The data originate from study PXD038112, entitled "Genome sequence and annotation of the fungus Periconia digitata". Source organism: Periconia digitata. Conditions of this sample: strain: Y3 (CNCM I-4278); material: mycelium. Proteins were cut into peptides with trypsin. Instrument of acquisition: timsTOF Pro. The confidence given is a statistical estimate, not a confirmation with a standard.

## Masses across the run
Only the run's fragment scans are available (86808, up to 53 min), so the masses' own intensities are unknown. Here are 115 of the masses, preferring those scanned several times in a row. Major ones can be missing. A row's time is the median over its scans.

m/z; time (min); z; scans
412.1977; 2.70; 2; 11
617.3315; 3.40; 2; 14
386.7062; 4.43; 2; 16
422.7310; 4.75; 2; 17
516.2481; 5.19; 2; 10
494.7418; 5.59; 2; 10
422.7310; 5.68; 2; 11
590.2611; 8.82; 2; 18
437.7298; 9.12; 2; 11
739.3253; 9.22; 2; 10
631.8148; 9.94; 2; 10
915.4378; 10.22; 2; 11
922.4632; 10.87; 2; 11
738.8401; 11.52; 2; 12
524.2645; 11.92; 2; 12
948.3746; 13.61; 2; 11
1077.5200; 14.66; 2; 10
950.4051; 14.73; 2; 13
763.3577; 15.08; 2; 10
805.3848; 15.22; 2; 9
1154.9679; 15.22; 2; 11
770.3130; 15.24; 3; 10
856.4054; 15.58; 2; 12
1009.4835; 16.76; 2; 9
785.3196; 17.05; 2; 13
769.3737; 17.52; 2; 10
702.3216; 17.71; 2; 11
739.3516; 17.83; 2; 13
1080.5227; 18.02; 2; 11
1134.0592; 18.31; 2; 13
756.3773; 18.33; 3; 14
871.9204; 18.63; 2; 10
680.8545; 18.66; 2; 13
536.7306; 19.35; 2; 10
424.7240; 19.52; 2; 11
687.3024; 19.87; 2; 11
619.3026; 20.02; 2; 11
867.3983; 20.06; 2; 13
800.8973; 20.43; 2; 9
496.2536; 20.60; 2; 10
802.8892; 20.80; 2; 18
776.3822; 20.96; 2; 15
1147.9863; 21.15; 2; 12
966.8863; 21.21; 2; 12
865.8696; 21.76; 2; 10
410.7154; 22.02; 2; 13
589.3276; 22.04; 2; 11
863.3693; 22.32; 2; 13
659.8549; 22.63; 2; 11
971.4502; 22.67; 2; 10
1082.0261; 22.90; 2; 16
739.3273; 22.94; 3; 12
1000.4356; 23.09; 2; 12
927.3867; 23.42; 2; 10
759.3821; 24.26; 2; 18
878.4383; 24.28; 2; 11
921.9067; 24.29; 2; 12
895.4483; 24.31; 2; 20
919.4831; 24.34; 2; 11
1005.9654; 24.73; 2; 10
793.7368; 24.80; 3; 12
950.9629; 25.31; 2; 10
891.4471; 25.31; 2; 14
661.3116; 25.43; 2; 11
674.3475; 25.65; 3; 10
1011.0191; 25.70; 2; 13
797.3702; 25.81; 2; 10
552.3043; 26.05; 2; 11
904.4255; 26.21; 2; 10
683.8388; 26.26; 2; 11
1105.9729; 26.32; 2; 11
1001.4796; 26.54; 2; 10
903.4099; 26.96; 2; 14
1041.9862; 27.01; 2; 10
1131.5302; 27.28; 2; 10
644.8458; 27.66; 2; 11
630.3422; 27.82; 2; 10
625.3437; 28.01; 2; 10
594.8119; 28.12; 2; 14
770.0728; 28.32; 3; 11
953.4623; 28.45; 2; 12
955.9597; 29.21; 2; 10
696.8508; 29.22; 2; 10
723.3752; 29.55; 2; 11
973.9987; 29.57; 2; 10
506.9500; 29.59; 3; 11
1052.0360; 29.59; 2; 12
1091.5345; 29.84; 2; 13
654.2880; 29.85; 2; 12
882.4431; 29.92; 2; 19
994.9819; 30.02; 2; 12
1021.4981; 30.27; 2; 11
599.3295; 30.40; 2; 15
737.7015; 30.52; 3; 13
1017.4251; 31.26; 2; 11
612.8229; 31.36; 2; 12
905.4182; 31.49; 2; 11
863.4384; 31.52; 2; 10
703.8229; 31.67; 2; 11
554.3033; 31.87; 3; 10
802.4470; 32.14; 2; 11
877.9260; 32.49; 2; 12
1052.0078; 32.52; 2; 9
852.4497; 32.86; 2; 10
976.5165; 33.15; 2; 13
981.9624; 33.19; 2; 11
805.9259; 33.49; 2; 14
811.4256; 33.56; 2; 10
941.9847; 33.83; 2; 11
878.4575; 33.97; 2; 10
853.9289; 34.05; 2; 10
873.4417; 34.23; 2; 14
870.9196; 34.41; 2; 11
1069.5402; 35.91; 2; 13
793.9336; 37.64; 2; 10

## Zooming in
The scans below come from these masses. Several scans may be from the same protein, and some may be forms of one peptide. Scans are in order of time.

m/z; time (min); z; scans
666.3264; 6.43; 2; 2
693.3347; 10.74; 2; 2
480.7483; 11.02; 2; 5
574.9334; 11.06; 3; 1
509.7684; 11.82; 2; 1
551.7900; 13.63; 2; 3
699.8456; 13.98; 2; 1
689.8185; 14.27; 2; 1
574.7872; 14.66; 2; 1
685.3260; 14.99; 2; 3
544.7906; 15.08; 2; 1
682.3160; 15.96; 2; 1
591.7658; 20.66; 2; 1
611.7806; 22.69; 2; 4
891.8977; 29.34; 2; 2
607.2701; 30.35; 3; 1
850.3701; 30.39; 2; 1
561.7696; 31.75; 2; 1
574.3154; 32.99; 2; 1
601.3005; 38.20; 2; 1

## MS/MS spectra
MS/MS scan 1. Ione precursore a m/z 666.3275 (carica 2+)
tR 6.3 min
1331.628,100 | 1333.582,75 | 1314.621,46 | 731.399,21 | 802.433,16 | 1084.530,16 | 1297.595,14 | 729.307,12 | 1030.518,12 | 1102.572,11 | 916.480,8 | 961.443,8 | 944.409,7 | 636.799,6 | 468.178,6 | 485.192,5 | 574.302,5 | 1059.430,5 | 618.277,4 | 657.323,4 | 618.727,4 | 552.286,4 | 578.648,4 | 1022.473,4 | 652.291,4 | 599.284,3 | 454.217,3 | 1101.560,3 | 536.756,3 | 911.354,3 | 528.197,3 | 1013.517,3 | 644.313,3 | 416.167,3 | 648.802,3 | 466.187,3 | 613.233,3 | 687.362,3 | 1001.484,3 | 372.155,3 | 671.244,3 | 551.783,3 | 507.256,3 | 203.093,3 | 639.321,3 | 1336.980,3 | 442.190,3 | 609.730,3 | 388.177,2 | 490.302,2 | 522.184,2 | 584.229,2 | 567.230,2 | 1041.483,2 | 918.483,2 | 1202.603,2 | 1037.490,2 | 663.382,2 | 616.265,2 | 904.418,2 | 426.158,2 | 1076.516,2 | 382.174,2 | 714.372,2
Peak labels:
  731.40 y6
  802.43 y7 +A
  916.48 y8 +N
  1030.52 y9 +N
  1101.56 y10 +A
  416.17 b4
  729.31 b7 +NAQ
  944.41 b9 +NT
  714.37 y6-NH3
  507.26 y9-NH3(2+)
  1084.53 y10-NH3
  584.23 b6-NH3
  388.18 a4
  657.32 precursor-H2O(2+)
Top candidate: TEANNAQNTLQK
Reliability: secure, 99%

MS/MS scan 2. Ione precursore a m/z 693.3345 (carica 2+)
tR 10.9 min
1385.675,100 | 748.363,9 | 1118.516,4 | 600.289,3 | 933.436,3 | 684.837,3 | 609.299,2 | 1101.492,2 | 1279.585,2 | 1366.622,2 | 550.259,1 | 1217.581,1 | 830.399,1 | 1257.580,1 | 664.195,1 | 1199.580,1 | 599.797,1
Peak labels:
  550.26 y6
  748.36 y8 +PT
  933.44 y10 +GQ
  1118.52 y12 +GQ
  1217.58 y13 +V
  609.30 y13(2+)
  1101.49 y12-NH3
  1199.58 y13-H2O
  600.29 y13-H2O(2+)
  1385.68 precursor
Top candidate: PAVGQGQPTGASMGK
Reliability: probable, 90%

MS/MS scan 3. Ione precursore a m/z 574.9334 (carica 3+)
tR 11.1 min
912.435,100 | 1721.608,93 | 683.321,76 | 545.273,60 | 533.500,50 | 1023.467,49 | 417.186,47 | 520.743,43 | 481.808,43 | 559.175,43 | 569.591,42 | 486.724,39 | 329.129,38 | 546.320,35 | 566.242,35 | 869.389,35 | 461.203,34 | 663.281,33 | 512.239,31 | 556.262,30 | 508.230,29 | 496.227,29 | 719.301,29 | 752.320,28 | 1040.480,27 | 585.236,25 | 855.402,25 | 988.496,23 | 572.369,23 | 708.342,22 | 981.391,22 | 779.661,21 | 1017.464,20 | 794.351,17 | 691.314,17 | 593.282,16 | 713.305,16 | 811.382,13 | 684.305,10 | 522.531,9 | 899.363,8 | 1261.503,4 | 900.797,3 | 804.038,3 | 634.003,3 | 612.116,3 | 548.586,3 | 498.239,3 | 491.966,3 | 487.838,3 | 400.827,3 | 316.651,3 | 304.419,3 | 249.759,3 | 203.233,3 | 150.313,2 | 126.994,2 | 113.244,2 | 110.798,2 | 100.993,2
Peak labels:
  545.27 y4
  708.34 y5 +Y
  855.40 y6 +F
  912.44 y7 +G
  1040.48 y8 +Q
  520.74 y8(2+)
  683.32 b7
  811.38 b8 +Q
  508.23 b10(2+) +GF
  691.31 y5-NH3
  1023.47 y8-NH3
  512.24 y8-NH3(2+)
  566.24 b6-H2O
  794.35 b8-NH3
Top candidate: SHSASNVQGFYQNQR
Reliability: probable, 90%

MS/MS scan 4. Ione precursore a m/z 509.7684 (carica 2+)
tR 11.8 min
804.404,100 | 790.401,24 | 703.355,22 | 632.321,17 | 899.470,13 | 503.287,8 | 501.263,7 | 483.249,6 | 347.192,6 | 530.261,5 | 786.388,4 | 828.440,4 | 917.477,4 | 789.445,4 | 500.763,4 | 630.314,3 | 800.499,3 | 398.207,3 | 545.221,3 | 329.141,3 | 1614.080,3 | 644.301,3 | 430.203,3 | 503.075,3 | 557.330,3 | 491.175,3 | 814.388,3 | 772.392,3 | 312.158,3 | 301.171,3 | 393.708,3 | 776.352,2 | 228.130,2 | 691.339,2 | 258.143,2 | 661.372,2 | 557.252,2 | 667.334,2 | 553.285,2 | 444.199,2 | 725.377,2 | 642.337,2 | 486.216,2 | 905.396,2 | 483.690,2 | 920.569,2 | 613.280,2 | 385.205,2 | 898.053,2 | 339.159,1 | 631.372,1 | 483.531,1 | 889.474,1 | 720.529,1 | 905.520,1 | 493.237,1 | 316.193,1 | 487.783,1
Peak labels:
  347.19 y3 +AEK
  503.29 y5 +GV
  632.32 y6 +E
  703.36 y7 +A
  804.40 y8 +T
  917.48 y9 +L
  316.19 b3 +TLT
  258.14 y2-H2O
  786.39 y8-H2O
  393.71 y8-H2O(2+)
  899.47 y9-H2O
  725.38 b8-H2O
  500.76 precursor-H2O(2+)
  501.26 precursor-NH3(2+)
Top candidate: TLTAEGVAEK
Reliability: secure, 99%

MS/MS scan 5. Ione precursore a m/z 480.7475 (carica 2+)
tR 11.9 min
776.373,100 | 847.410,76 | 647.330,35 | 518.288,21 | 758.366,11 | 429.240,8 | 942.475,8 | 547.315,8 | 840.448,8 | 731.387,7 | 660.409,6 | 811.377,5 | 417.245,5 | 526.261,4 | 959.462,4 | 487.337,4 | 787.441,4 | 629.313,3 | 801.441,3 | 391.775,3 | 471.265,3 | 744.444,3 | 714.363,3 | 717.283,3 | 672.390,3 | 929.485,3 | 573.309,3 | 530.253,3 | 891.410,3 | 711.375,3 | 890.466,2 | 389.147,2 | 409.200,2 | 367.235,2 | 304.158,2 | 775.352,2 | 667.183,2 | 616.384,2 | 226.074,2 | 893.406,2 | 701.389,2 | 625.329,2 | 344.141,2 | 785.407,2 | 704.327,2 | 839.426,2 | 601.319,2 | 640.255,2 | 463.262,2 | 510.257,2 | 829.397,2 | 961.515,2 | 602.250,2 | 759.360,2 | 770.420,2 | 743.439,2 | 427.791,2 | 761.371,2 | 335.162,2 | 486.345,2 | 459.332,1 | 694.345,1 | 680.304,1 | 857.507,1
Peak labels:
  304.16 y2 +ER
  417.25 y3 +I
  518.29 y4 +T
  647.33 y5 +E
  776.37 y6 +E
  847.41 y7 +A
  629.31 y5-H2O
  758.37 y6-H2O
  829.40 y7-H2O
Top candidate: LAEETIER
Reliability: secure, 99%

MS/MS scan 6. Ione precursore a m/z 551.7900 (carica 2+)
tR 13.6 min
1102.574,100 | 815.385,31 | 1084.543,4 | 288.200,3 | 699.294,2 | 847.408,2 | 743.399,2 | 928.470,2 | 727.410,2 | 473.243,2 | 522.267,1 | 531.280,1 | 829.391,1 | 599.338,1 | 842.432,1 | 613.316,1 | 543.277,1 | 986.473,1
Peak labels:
  288.20 y2 +LR
  847.41 y7
  815.39 b7
  928.47 b8 +L
  473.24 y4-NH3
  829.39 y7-H2O
  986.47 y8-NH3
  543.28 precursor-NH3(2+)
Top candidate: VRDELSDLR
Reliability: uncertain, 60%
Lower-ranked matches: another sequence or form (uncertain, 40%)

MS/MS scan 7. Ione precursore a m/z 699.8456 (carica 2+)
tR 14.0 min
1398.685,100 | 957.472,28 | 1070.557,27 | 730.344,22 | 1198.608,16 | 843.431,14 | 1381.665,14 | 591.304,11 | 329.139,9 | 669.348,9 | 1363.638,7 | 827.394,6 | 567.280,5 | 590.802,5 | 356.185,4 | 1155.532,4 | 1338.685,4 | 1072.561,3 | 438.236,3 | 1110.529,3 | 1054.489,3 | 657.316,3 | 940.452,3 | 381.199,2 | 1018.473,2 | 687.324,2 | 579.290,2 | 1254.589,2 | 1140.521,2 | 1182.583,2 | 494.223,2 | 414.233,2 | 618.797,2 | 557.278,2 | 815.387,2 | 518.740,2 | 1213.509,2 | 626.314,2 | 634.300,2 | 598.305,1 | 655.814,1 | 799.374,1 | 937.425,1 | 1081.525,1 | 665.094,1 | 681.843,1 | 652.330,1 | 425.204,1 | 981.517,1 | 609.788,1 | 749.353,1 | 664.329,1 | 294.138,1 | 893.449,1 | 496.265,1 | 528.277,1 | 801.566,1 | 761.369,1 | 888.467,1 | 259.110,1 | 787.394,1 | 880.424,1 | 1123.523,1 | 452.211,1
Peak labels:
  438.24 y4
  567.28 y5 +E
  730.34 y6 +Y
  843.43 y7 +L
  957.47 y8 +N
  1070.56 y9 +L
  1198.61 y10 +Q
  664.33 y11(2+) +E
  329.14 b3 +AEQ
  669.35 b6 +LNL
  1018.47 b9 +YEG
  1155.53 b10 +H
  940.45 y8-NH3
  590.80 y10-H2O(2+)
  655.81 y11-NH3(2+)
  425.20 b4-NH3
  652.33 b6-NH3
  815.39 b7-NH3
  1398.69 precursor
Top candidate: AEQLNLYEGHPK
Reliability: secure, 99%

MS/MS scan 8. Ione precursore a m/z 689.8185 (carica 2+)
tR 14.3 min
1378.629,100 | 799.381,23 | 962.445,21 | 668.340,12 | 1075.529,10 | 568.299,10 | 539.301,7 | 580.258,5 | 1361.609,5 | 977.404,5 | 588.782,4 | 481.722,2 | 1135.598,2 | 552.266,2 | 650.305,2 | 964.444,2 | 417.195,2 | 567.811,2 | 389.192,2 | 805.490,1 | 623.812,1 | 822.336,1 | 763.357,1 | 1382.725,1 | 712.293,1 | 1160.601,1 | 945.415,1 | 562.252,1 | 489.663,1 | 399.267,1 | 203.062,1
Peak labels:
  539.30 y4
  668.34 y5 +E
  799.38 y6 +M
  962.45 y7 +Y
  481.72 y7(2+)
  1075.53 y8 +L
  203.06 b2 +SD
  417.20 b4 +TL
  580.26 b5 +Y
  977.40 b8 +MEH
  945.42 y7-NH3
  562.25 b5-H2O
  822.34 b7-H2O
  552.27 a5
  1378.63 precursor
Top candidate: SDTLYMEHVQR
Reliability: secure, 99%

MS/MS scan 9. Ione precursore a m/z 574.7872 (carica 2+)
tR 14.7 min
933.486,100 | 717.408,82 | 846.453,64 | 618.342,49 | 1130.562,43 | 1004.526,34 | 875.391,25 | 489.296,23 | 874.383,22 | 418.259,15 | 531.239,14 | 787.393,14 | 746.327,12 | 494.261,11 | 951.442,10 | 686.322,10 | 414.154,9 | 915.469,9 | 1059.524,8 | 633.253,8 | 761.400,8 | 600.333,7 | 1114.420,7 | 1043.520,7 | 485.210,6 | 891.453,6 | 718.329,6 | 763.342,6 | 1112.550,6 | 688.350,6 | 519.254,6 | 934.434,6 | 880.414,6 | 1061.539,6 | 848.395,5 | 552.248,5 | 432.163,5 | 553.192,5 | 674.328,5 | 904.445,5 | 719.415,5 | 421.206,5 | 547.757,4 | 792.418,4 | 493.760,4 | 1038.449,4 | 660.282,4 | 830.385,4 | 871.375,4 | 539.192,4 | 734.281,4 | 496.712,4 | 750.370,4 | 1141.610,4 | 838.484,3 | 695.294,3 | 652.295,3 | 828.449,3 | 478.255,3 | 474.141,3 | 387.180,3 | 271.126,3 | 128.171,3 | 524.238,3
Peak labels:
  418.26 y4
  489.30 y5 +A
  618.34 y6 +E
  717.41 y7 +V
  846.45 y8 +E
  933.49 y9 +S
  1004.53 y10 +A
  1061.54 y11 +G
  432.16 b5
  531.24 b6 +V
  660.28 b7 +E
  600.33 y6-H2O
  828.45 y8-H2O
  915.47 y9-H2O
  493.76 y10-H2O(2+)
  1043.52 y11-H2O
  414.15 b5-H2O
Top candidate: SGASEVEALGTK
Reliability: secure, 99%

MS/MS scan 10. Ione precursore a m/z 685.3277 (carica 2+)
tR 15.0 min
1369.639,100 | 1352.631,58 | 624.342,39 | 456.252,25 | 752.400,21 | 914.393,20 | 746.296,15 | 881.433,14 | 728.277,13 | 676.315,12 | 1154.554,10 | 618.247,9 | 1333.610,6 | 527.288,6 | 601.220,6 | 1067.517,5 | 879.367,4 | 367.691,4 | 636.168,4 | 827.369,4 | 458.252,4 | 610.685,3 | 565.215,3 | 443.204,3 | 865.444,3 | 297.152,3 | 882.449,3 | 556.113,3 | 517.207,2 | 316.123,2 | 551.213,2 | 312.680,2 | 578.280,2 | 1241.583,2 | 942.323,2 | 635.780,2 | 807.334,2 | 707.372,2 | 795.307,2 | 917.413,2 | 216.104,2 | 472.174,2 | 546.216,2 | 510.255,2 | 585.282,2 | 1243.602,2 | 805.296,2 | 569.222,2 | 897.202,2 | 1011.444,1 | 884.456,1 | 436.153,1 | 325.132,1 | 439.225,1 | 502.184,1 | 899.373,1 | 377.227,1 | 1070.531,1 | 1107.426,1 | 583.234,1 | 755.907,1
Peak labels:
  456.25 y4
  527.29 y5 +A
  624.34 y6 +P
  752.40 y7 +Q
  881.43 y8 +E
  1067.52 y9 +W
  1154.55 y10 +S
  1241.58 y11 +S
  618.25 b5
  746.30 b6 +Q
  914.39 b8 +PA
  1011.44 b9 +P
  439.23 y4-NH3
  472.17 b4-NH3
  601.22 b5-NH3
  676.32 precursor-H2O(2+)
  1369.64 precursor
  297.15 internal QPA
Top candidate: QSSWEQPAPPSR
Reliability: secure, 99%

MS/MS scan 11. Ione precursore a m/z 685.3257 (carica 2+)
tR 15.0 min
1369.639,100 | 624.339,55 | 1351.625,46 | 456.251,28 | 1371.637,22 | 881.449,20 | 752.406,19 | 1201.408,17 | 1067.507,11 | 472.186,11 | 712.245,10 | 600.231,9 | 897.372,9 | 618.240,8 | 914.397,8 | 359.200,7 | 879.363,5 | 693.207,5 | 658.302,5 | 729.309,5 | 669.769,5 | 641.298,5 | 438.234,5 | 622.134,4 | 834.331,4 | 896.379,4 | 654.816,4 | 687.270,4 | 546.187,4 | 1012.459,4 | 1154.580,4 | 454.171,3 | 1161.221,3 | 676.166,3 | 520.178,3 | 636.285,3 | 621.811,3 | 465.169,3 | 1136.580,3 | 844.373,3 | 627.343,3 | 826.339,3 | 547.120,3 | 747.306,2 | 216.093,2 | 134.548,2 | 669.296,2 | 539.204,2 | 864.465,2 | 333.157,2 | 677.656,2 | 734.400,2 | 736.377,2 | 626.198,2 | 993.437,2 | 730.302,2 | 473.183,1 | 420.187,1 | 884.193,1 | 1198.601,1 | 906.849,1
The same precursor as scan 10 and at about the same time. Shared peaks include that scan's b5, b8, y4, y6, y7, y8, y9 and y10.
Peak labels:
  359.20 y3 +PSR
  456.25 y4 +P
  624.34 y6 +PA
  752.41 y7 +Q
  881.45 y8 +E
  1067.51 y9 +W
  1154.58 y10 +S
  216.09 b2 +QS
  618.24 b5 +SWE
  914.40 b8 +QPA
  438.23 y4-H2O
  734.40 y7-H2O
  472.19 b4-NH3
  600.23 b5-H2O
  826.34 b7-NH3
  896.38 b8-H2O
  897.37 b8-NH3
  993.44 b9-H2O
  1369.64 precursor
Top candidate: QSSWEQPAPPSR
Reliability: secure, 99%

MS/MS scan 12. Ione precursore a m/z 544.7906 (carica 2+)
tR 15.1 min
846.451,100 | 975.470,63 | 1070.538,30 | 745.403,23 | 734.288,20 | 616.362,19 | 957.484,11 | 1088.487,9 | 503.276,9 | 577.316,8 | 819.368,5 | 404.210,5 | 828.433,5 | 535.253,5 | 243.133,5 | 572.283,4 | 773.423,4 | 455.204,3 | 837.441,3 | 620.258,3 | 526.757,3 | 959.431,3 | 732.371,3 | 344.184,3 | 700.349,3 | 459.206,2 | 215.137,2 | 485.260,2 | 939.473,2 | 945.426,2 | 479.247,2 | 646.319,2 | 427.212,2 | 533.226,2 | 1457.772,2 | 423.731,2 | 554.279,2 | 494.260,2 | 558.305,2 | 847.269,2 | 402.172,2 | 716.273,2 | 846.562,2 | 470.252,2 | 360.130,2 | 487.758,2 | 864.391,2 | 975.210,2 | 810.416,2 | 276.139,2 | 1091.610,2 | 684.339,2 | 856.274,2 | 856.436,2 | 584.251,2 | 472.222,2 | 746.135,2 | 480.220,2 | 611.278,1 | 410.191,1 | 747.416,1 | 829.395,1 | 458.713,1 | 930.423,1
Peak labels:
  404.21 y3 +QEK
  503.28 y4 +V
  616.36 y5 +I
  745.40 y6 +E
  846.45 y7 +T
  423.73 y7(2+)
  243.13 b2 +IE
  344.18 b3 +T
  485.26 y4-H2O
  828.43 y7-H2O
  957.48 y8-H2O
  479.25 y8-H2O(2+)
  455.20 b4-H2O
  215.14 a2
Top candidate: IETEIVQEK
Reliability: secure, 99%

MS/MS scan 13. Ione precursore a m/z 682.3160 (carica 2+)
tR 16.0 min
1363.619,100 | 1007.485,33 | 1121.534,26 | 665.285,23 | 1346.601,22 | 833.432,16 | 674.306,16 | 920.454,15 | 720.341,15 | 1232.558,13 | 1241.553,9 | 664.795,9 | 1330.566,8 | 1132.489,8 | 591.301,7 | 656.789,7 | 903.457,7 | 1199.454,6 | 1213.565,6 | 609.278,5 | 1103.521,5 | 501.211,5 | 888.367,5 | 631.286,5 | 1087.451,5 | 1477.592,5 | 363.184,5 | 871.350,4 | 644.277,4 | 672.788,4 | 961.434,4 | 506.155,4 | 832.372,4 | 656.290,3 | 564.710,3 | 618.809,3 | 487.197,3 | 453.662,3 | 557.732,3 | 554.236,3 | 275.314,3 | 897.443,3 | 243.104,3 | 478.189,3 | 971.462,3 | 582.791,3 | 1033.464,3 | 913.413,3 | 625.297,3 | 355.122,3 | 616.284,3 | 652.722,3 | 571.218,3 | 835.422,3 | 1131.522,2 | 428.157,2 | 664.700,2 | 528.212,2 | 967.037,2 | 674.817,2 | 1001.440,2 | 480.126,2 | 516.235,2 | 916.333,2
Peak labels:
  363.18 y3 +ESK
  591.30 y5 +DL
  720.34 y6 +E
  833.43 y7 +L
  920.45 y8 +S
  1007.49 y9 +S
  1121.53 y10 +N
  625.30 y11(2+) +Q
  243.10 b2 +NQ
  888.37 b8
  1001.44 b9 +L
  1103.52 y10-H2O
  1232.56 y11-NH3
  616.28 y11-H2O(2+)
  871.35 b8-NH3
Top candidate: NQNSSLEDLESK
Reliability: secure, 99%

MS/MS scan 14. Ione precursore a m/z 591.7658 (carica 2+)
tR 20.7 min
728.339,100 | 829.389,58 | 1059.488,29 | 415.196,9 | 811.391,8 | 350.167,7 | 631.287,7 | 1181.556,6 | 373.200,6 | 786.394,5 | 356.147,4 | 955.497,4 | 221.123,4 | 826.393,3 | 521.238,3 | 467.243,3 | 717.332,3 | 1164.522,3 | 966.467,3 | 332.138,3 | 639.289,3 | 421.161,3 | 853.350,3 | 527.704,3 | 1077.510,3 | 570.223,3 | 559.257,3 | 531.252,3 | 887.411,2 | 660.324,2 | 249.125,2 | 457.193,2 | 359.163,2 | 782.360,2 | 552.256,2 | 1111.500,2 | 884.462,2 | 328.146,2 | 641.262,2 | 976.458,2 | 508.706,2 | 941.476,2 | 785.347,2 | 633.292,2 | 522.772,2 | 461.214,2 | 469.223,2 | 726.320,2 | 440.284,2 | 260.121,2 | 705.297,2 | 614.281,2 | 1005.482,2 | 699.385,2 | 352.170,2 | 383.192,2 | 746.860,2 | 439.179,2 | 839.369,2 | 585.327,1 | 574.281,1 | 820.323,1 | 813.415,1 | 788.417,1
Peak labels: none made
Top candidate: no reliable match

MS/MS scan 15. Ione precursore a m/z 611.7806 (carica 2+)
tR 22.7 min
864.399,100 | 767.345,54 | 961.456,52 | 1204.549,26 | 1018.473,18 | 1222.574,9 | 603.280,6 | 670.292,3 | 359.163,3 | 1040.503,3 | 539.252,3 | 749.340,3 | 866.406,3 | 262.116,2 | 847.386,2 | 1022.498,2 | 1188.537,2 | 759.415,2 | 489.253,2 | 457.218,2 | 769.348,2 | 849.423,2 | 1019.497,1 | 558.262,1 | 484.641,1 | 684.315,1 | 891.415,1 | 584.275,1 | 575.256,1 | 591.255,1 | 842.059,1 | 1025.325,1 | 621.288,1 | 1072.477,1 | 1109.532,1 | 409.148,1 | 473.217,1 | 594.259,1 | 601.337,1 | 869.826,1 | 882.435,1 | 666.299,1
Peak labels:
  539.25 y4
  670.29 y5 +M
  767.35 y6 +P
  864.40 y7 +P
  961.46 y8 +P
  1018.47 y9 +G
  262.12 b3 +GFG
  684.32 b7
  847.39 b8 +Y
  359.16 y3-NH3
  749.34 y6-H2O
  666.30 b7-H2O
  603.28 precursor-NH3(2+)
Top candidate: GFGPPPMYNSR
Reliability: secure, 99%

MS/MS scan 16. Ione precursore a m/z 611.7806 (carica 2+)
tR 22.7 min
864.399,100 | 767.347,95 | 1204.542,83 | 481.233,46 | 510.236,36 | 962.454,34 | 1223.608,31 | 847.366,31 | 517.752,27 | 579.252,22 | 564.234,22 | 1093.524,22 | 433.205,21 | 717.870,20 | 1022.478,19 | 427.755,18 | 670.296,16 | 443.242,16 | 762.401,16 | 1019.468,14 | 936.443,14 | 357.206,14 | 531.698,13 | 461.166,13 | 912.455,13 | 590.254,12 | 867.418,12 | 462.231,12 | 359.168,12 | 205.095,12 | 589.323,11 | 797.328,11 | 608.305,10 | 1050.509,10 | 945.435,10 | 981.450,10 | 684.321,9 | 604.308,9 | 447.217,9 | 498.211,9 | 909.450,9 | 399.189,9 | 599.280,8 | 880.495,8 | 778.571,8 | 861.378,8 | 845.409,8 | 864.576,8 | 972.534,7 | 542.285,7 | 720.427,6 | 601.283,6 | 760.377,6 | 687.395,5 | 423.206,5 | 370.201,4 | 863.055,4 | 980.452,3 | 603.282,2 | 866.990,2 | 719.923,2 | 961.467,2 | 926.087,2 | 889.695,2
The same precursor as scan 15 and at about the same time. Shared peaks include scan 15's b7, y5, y6, y7 and y8.
Peak labels:
  670.30 y5
  767.35 y6 +P
  864.40 y7 +P
  961.47 y8 +P
  481.23 y8(2+)
  205.10 b2 +GF
  359.17 b4 +GP
  684.32 b7 +PPM
  847.37 b8 +Y
  603.28 precursor-NH3(2+)
  423.21 internal PPPM
Top candidate: GFGPPPMYNSR
Reliability: secure, 99%

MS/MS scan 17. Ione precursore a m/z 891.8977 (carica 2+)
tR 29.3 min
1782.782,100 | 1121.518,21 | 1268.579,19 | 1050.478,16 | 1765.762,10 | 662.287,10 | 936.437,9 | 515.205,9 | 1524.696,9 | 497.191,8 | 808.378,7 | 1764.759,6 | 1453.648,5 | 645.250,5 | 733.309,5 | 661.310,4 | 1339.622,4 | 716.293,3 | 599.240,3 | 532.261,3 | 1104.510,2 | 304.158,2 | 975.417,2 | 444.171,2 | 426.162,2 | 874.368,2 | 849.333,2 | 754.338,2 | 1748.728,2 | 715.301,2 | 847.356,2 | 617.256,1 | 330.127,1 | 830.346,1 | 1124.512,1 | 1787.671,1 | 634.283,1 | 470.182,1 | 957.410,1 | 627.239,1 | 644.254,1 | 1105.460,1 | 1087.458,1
Peak labels:
  304.16 y2 +ER
  532.26 y4 +EV
  661.31 y5 +E
  808.38 y6 +F
  936.44 y7 +Q
  1050.48 y8 +N
  1121.52 y9 +A
  1268.58 y10 +F
  1339.62 y11 +A
  1453.65 y12 +N
  1524.70 y13 +A
  330.13 b3 +EEA
  444.17 b4 +N
  515.21 b5 +A
  733.31 b7 +FA
  847.36 b8 +N
  975.42 b9 +Q
  754.34 y13-NH3(2+)
  426.16 b4-H2O
  497.19 b5-H2O
  644.25 b6-H2O
  645.25 b6-NH3
  715.30 b7-H2O
  716.29 b7-NH3
  957.41 b9-H2O
  1105.46 b10-NH3
  1782.78 precursor
Top candidate: EEANAFANQFEEVER
Reliability: secure, 99%

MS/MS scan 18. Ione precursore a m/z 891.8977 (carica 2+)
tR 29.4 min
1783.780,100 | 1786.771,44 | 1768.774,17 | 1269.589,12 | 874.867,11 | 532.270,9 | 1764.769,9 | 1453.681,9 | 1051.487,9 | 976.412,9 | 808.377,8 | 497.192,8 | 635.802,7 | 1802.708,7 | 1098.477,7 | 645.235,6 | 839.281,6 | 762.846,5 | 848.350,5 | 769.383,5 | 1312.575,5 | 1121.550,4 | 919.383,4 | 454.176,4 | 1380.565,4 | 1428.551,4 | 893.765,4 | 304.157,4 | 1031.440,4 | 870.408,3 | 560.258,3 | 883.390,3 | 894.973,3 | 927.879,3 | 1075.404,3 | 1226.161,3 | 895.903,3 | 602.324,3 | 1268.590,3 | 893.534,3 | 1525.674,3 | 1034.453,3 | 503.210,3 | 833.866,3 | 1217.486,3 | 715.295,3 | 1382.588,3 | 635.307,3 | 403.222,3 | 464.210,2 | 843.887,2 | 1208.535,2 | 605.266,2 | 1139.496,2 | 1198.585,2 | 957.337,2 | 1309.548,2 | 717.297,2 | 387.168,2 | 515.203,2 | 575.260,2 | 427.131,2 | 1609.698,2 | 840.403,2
Same precursor as scan 17 and at about the same time. Shared peaks include scan 17's b5, y2, y4, y6 and y10.
Peak labels:
  304.16 y2 +ER
  403.22 y3 +V
  532.27 y4 +E
  808.38 y6 +FE
  1268.59 y10
  1453.68 y12 +NA
  762.85 y13(2+) +A
  515.20 b5
  1380.57 b12
  497.19 b5-H2O
  645.24 b6-NH3
  715.30 b7-H2O
  883.39 precursor-NH3(2+)
Top candidate: EEANAFANQFEEVER
Reliability: probable, 90%

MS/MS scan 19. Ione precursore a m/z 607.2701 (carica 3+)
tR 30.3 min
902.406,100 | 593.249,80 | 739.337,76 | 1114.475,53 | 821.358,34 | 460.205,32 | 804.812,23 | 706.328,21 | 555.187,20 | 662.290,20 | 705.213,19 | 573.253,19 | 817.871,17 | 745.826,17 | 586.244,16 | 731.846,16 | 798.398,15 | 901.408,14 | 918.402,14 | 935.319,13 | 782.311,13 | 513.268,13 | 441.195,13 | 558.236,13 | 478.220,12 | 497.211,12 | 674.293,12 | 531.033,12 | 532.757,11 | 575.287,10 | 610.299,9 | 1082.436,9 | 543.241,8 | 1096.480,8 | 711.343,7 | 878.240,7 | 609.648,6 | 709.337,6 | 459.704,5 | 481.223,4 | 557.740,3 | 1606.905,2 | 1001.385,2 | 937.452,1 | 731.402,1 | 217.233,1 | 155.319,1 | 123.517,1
Peak labels:
  478.22 y4
  593.25 y5 +D
  706.33 y6 +L
  821.36 y7 +D
  918.40 y8 +P
  459.70 y8(2+)
  662.29 y11(2+) +LEY
  497.21 b4
  610.30 b5 +L
  739.34 b6 +E
  902.41 b7 +Y
  1114.48 b9 +PD
  557.74 b9(2+)
  460.21 y4-H2O
  1096.48 b9-H2O
  711.34 a6
  441.20 internal PDLD
Top candidate: IDMHLEYPDLDESSR
Reliability: secure, 99%

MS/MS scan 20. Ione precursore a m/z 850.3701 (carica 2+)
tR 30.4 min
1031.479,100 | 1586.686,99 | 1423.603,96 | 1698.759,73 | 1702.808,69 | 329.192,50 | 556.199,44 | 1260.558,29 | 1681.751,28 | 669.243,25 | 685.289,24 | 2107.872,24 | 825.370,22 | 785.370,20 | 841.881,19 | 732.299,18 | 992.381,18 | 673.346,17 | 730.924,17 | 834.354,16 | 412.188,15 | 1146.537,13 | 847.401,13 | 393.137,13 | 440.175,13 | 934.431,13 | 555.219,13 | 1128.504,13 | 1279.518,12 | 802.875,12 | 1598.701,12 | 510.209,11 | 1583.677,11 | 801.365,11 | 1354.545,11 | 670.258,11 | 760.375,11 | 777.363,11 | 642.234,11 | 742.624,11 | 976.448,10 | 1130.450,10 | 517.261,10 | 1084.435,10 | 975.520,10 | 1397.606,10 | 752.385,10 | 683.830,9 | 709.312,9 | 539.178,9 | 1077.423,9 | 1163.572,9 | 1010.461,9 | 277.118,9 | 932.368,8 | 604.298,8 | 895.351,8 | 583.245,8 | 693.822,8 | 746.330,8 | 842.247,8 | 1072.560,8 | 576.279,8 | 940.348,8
Peak labels:
  329.19 y3 +PGR
  673.35 y6 +WSA
  760.38 y7 +S
  847.40 y8 +S
  934.43 y9 +S
  1031.48 y10 +P
  1146.54 y11 +D
  1260.56 y12 +N
  1423.60 y13 +Y
  1586.69 y14 +Y
  277.12 b2 +[Acetyl]-AY
  440.18 b3 +Y
  669.24 b5 +ND
  1128.50 y11-H2O
  1354.55 b12-NH3
  412.19 a3
  393.14 internal YND
  556.20 internal YYND
Top candidate: [Acetyl]-AYYNDPSSSWSAPGR
Reliability: secure, 99%

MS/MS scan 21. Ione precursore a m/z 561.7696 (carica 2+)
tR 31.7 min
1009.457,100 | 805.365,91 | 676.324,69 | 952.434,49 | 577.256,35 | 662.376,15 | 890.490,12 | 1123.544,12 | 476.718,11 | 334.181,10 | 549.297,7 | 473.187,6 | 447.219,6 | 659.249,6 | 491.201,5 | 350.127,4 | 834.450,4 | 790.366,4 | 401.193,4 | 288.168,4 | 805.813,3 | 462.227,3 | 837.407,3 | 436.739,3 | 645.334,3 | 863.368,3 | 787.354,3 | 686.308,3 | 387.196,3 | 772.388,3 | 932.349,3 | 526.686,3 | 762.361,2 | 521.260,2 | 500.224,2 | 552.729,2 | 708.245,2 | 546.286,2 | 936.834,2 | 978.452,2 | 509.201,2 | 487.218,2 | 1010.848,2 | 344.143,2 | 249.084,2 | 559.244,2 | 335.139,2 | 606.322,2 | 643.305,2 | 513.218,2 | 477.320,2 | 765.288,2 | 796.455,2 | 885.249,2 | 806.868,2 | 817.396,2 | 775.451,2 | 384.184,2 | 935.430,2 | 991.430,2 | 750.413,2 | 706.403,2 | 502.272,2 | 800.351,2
Peak labels:
  462.23 y3 +EWK
  577.26 y4 +D
  676.32 y5 +V
  805.37 y6 +E
  952.43 y7 +F
  476.72 y7(2+)
  1009.46 y8 +G
  447.22 b4
  546.29 b5 +V
  559.24 y4-H2O
  787.35 y6-H2O
  991.43 y8-H2O
  643.31 b6-H2O
  344.14 internal EVD
  473.19 internal EVDE
Top candidate: LGFEVDEWK
Reliability: secure, 99%

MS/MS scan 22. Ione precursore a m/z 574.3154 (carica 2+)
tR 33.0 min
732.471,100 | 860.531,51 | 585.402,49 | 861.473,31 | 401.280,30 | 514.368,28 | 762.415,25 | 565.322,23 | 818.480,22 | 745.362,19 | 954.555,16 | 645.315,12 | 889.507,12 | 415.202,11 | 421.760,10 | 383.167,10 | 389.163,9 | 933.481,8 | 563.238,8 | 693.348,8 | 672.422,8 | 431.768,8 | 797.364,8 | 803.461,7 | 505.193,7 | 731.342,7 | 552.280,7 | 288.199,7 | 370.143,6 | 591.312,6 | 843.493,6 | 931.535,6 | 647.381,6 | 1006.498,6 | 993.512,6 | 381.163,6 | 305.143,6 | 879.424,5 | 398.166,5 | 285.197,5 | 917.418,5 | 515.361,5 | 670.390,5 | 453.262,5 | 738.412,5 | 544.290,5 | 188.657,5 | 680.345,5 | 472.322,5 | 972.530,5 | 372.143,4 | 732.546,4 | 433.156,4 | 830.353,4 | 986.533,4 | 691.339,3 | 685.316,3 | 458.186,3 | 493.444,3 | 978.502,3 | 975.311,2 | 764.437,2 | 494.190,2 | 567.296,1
Peak labels:
  288.20 y2 +LR
  401.28 y3 +L
  514.37 y4 +I
  585.40 y5 +A
  732.47 y6 +F
  860.53 y7 +Q
  563.24 b5
  843.49 y7-NH3
  972.53 y8-NH3
  398.17 b4-H2O
  565.32 precursor-H2O(2+)
Top candidate: GTEQFAILLR
Reliability: probable, 90%

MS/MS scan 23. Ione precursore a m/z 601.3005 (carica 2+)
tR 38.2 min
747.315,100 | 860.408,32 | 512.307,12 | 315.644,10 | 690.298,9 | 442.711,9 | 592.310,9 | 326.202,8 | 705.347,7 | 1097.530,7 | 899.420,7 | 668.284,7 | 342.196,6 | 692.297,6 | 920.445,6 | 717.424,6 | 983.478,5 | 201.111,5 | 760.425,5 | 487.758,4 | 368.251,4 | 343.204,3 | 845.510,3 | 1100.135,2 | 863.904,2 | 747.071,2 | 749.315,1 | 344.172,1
Peak labels:
  690.30 y5
  747.32 y6 +G
  860.41 y7 +L
  342.20 b3 +DLL
  512.31 b5 +LG
  592.31 precursor-H2O(2+)
Top candidate: DLLLGFVQC[Carbamidomethyl]H
Reliability: favoured, 65%
Lower-ranked matches: another sequence or form (outside chance, 35%)

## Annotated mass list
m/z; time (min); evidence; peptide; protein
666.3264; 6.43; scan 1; TEANNAQNTLQK; NUDE domain-containing protein (A0A9W4US31)
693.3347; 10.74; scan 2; PAVGQGQPTGASMGK; Uncharacterized protein (A0A9W4UM47)
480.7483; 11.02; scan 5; LAEETIER; NUDE domain-containing protein (A0A9W4US31)
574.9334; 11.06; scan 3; SHSASNVQGFYQNQR; Uncharacterized protein (A0A9W4UM47)
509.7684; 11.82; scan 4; TLTAEGVAEK; AAA+ ATPase domain-containing protein (A0A9W4UD95)
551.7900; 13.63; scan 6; VRDELSDLR (uncertain); NUDE domain-containing protein (A0A9W4US31), if the peptide is right
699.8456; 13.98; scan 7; AEQLNLYEGHPK; AAA+ ATPase domain-containing protein (A0A9W4UD95)
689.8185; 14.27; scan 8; SDTLYMEHVQR; AAA+ ATPase domain-containing protein (A0A9W4UD95)
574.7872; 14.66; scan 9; SGASEVEALGTK; AAA+ ATPase domain-containing protein (A0A9W4UD95)
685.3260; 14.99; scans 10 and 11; QSSWEQPAPPSR; Uncharacterized protein (A0A9W4UM47)
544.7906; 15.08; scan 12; IETEIVQEK; NUDE domain-containing protein (A0A9W4US31)
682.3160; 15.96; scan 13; NQNSSLEDLESK; NUDE domain-containing protein (A0A9W4US31)
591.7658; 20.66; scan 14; no label; -
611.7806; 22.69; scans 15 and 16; GFGPPPMYNSR; Uncharacterized protein (A0A9W4UM47)
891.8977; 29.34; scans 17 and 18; EEANAFANQFEEVER; Uncharacterized protein (A0A9W4UM47)
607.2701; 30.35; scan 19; IDMHLEYPDLDESSR; AAA+ ATPase domain-containing protein (A0A9W4UD95)
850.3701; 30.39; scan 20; [Acetyl]-AYYNDPSSSWSAPGR; Uncharacterized protein (A0A9W4UM47)
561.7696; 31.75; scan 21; LGFEVDEWK; NUDE domain-containing protein (A0A9W4US31)
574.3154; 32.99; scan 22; GTEQFAILLR; AAA+ ATPase domain-containing protein (A0A9W4UD95)
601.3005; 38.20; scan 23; DLLLGFVQC[Carbamidomethyl]H (uncertain); AAA+ ATPase domain-containing protein (A0A9W4UD95), if the peptide is right

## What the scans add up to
- Scans 1, 5, 12, 13 and 21: 5 peptides of NUDE domain-containing protein (PDIGIT_LOCUS14238, A0A9W4US31). These scans cover residues 69-77, 85-96, 128-139, 180-188 and 191-198 of its 571 residues. Scan 6 may belong here too.
- Scans 2, 3, 10, 11, 15, 16, 17, 18 and 20: 6 peptides of Uncharacterized protein (PDIGIT_LOCUS10503, A0A9W4UM47). These scans cover residues 2-28, 38-52, 65-75, 114-128 and 320-334 of its 401 residues.
- Scans 4, 7, 8, 9, 19 and 22: 6 peptides of AAA+ ATPase domain-containing protein (PDIGIT_LOCUS5910, A0A9W4UD95). These scans cover residues 62-73, 97-106, 322-333, 470-479, 572-586 and 637-647 of its 656 residues. Scan 23 may belong here too.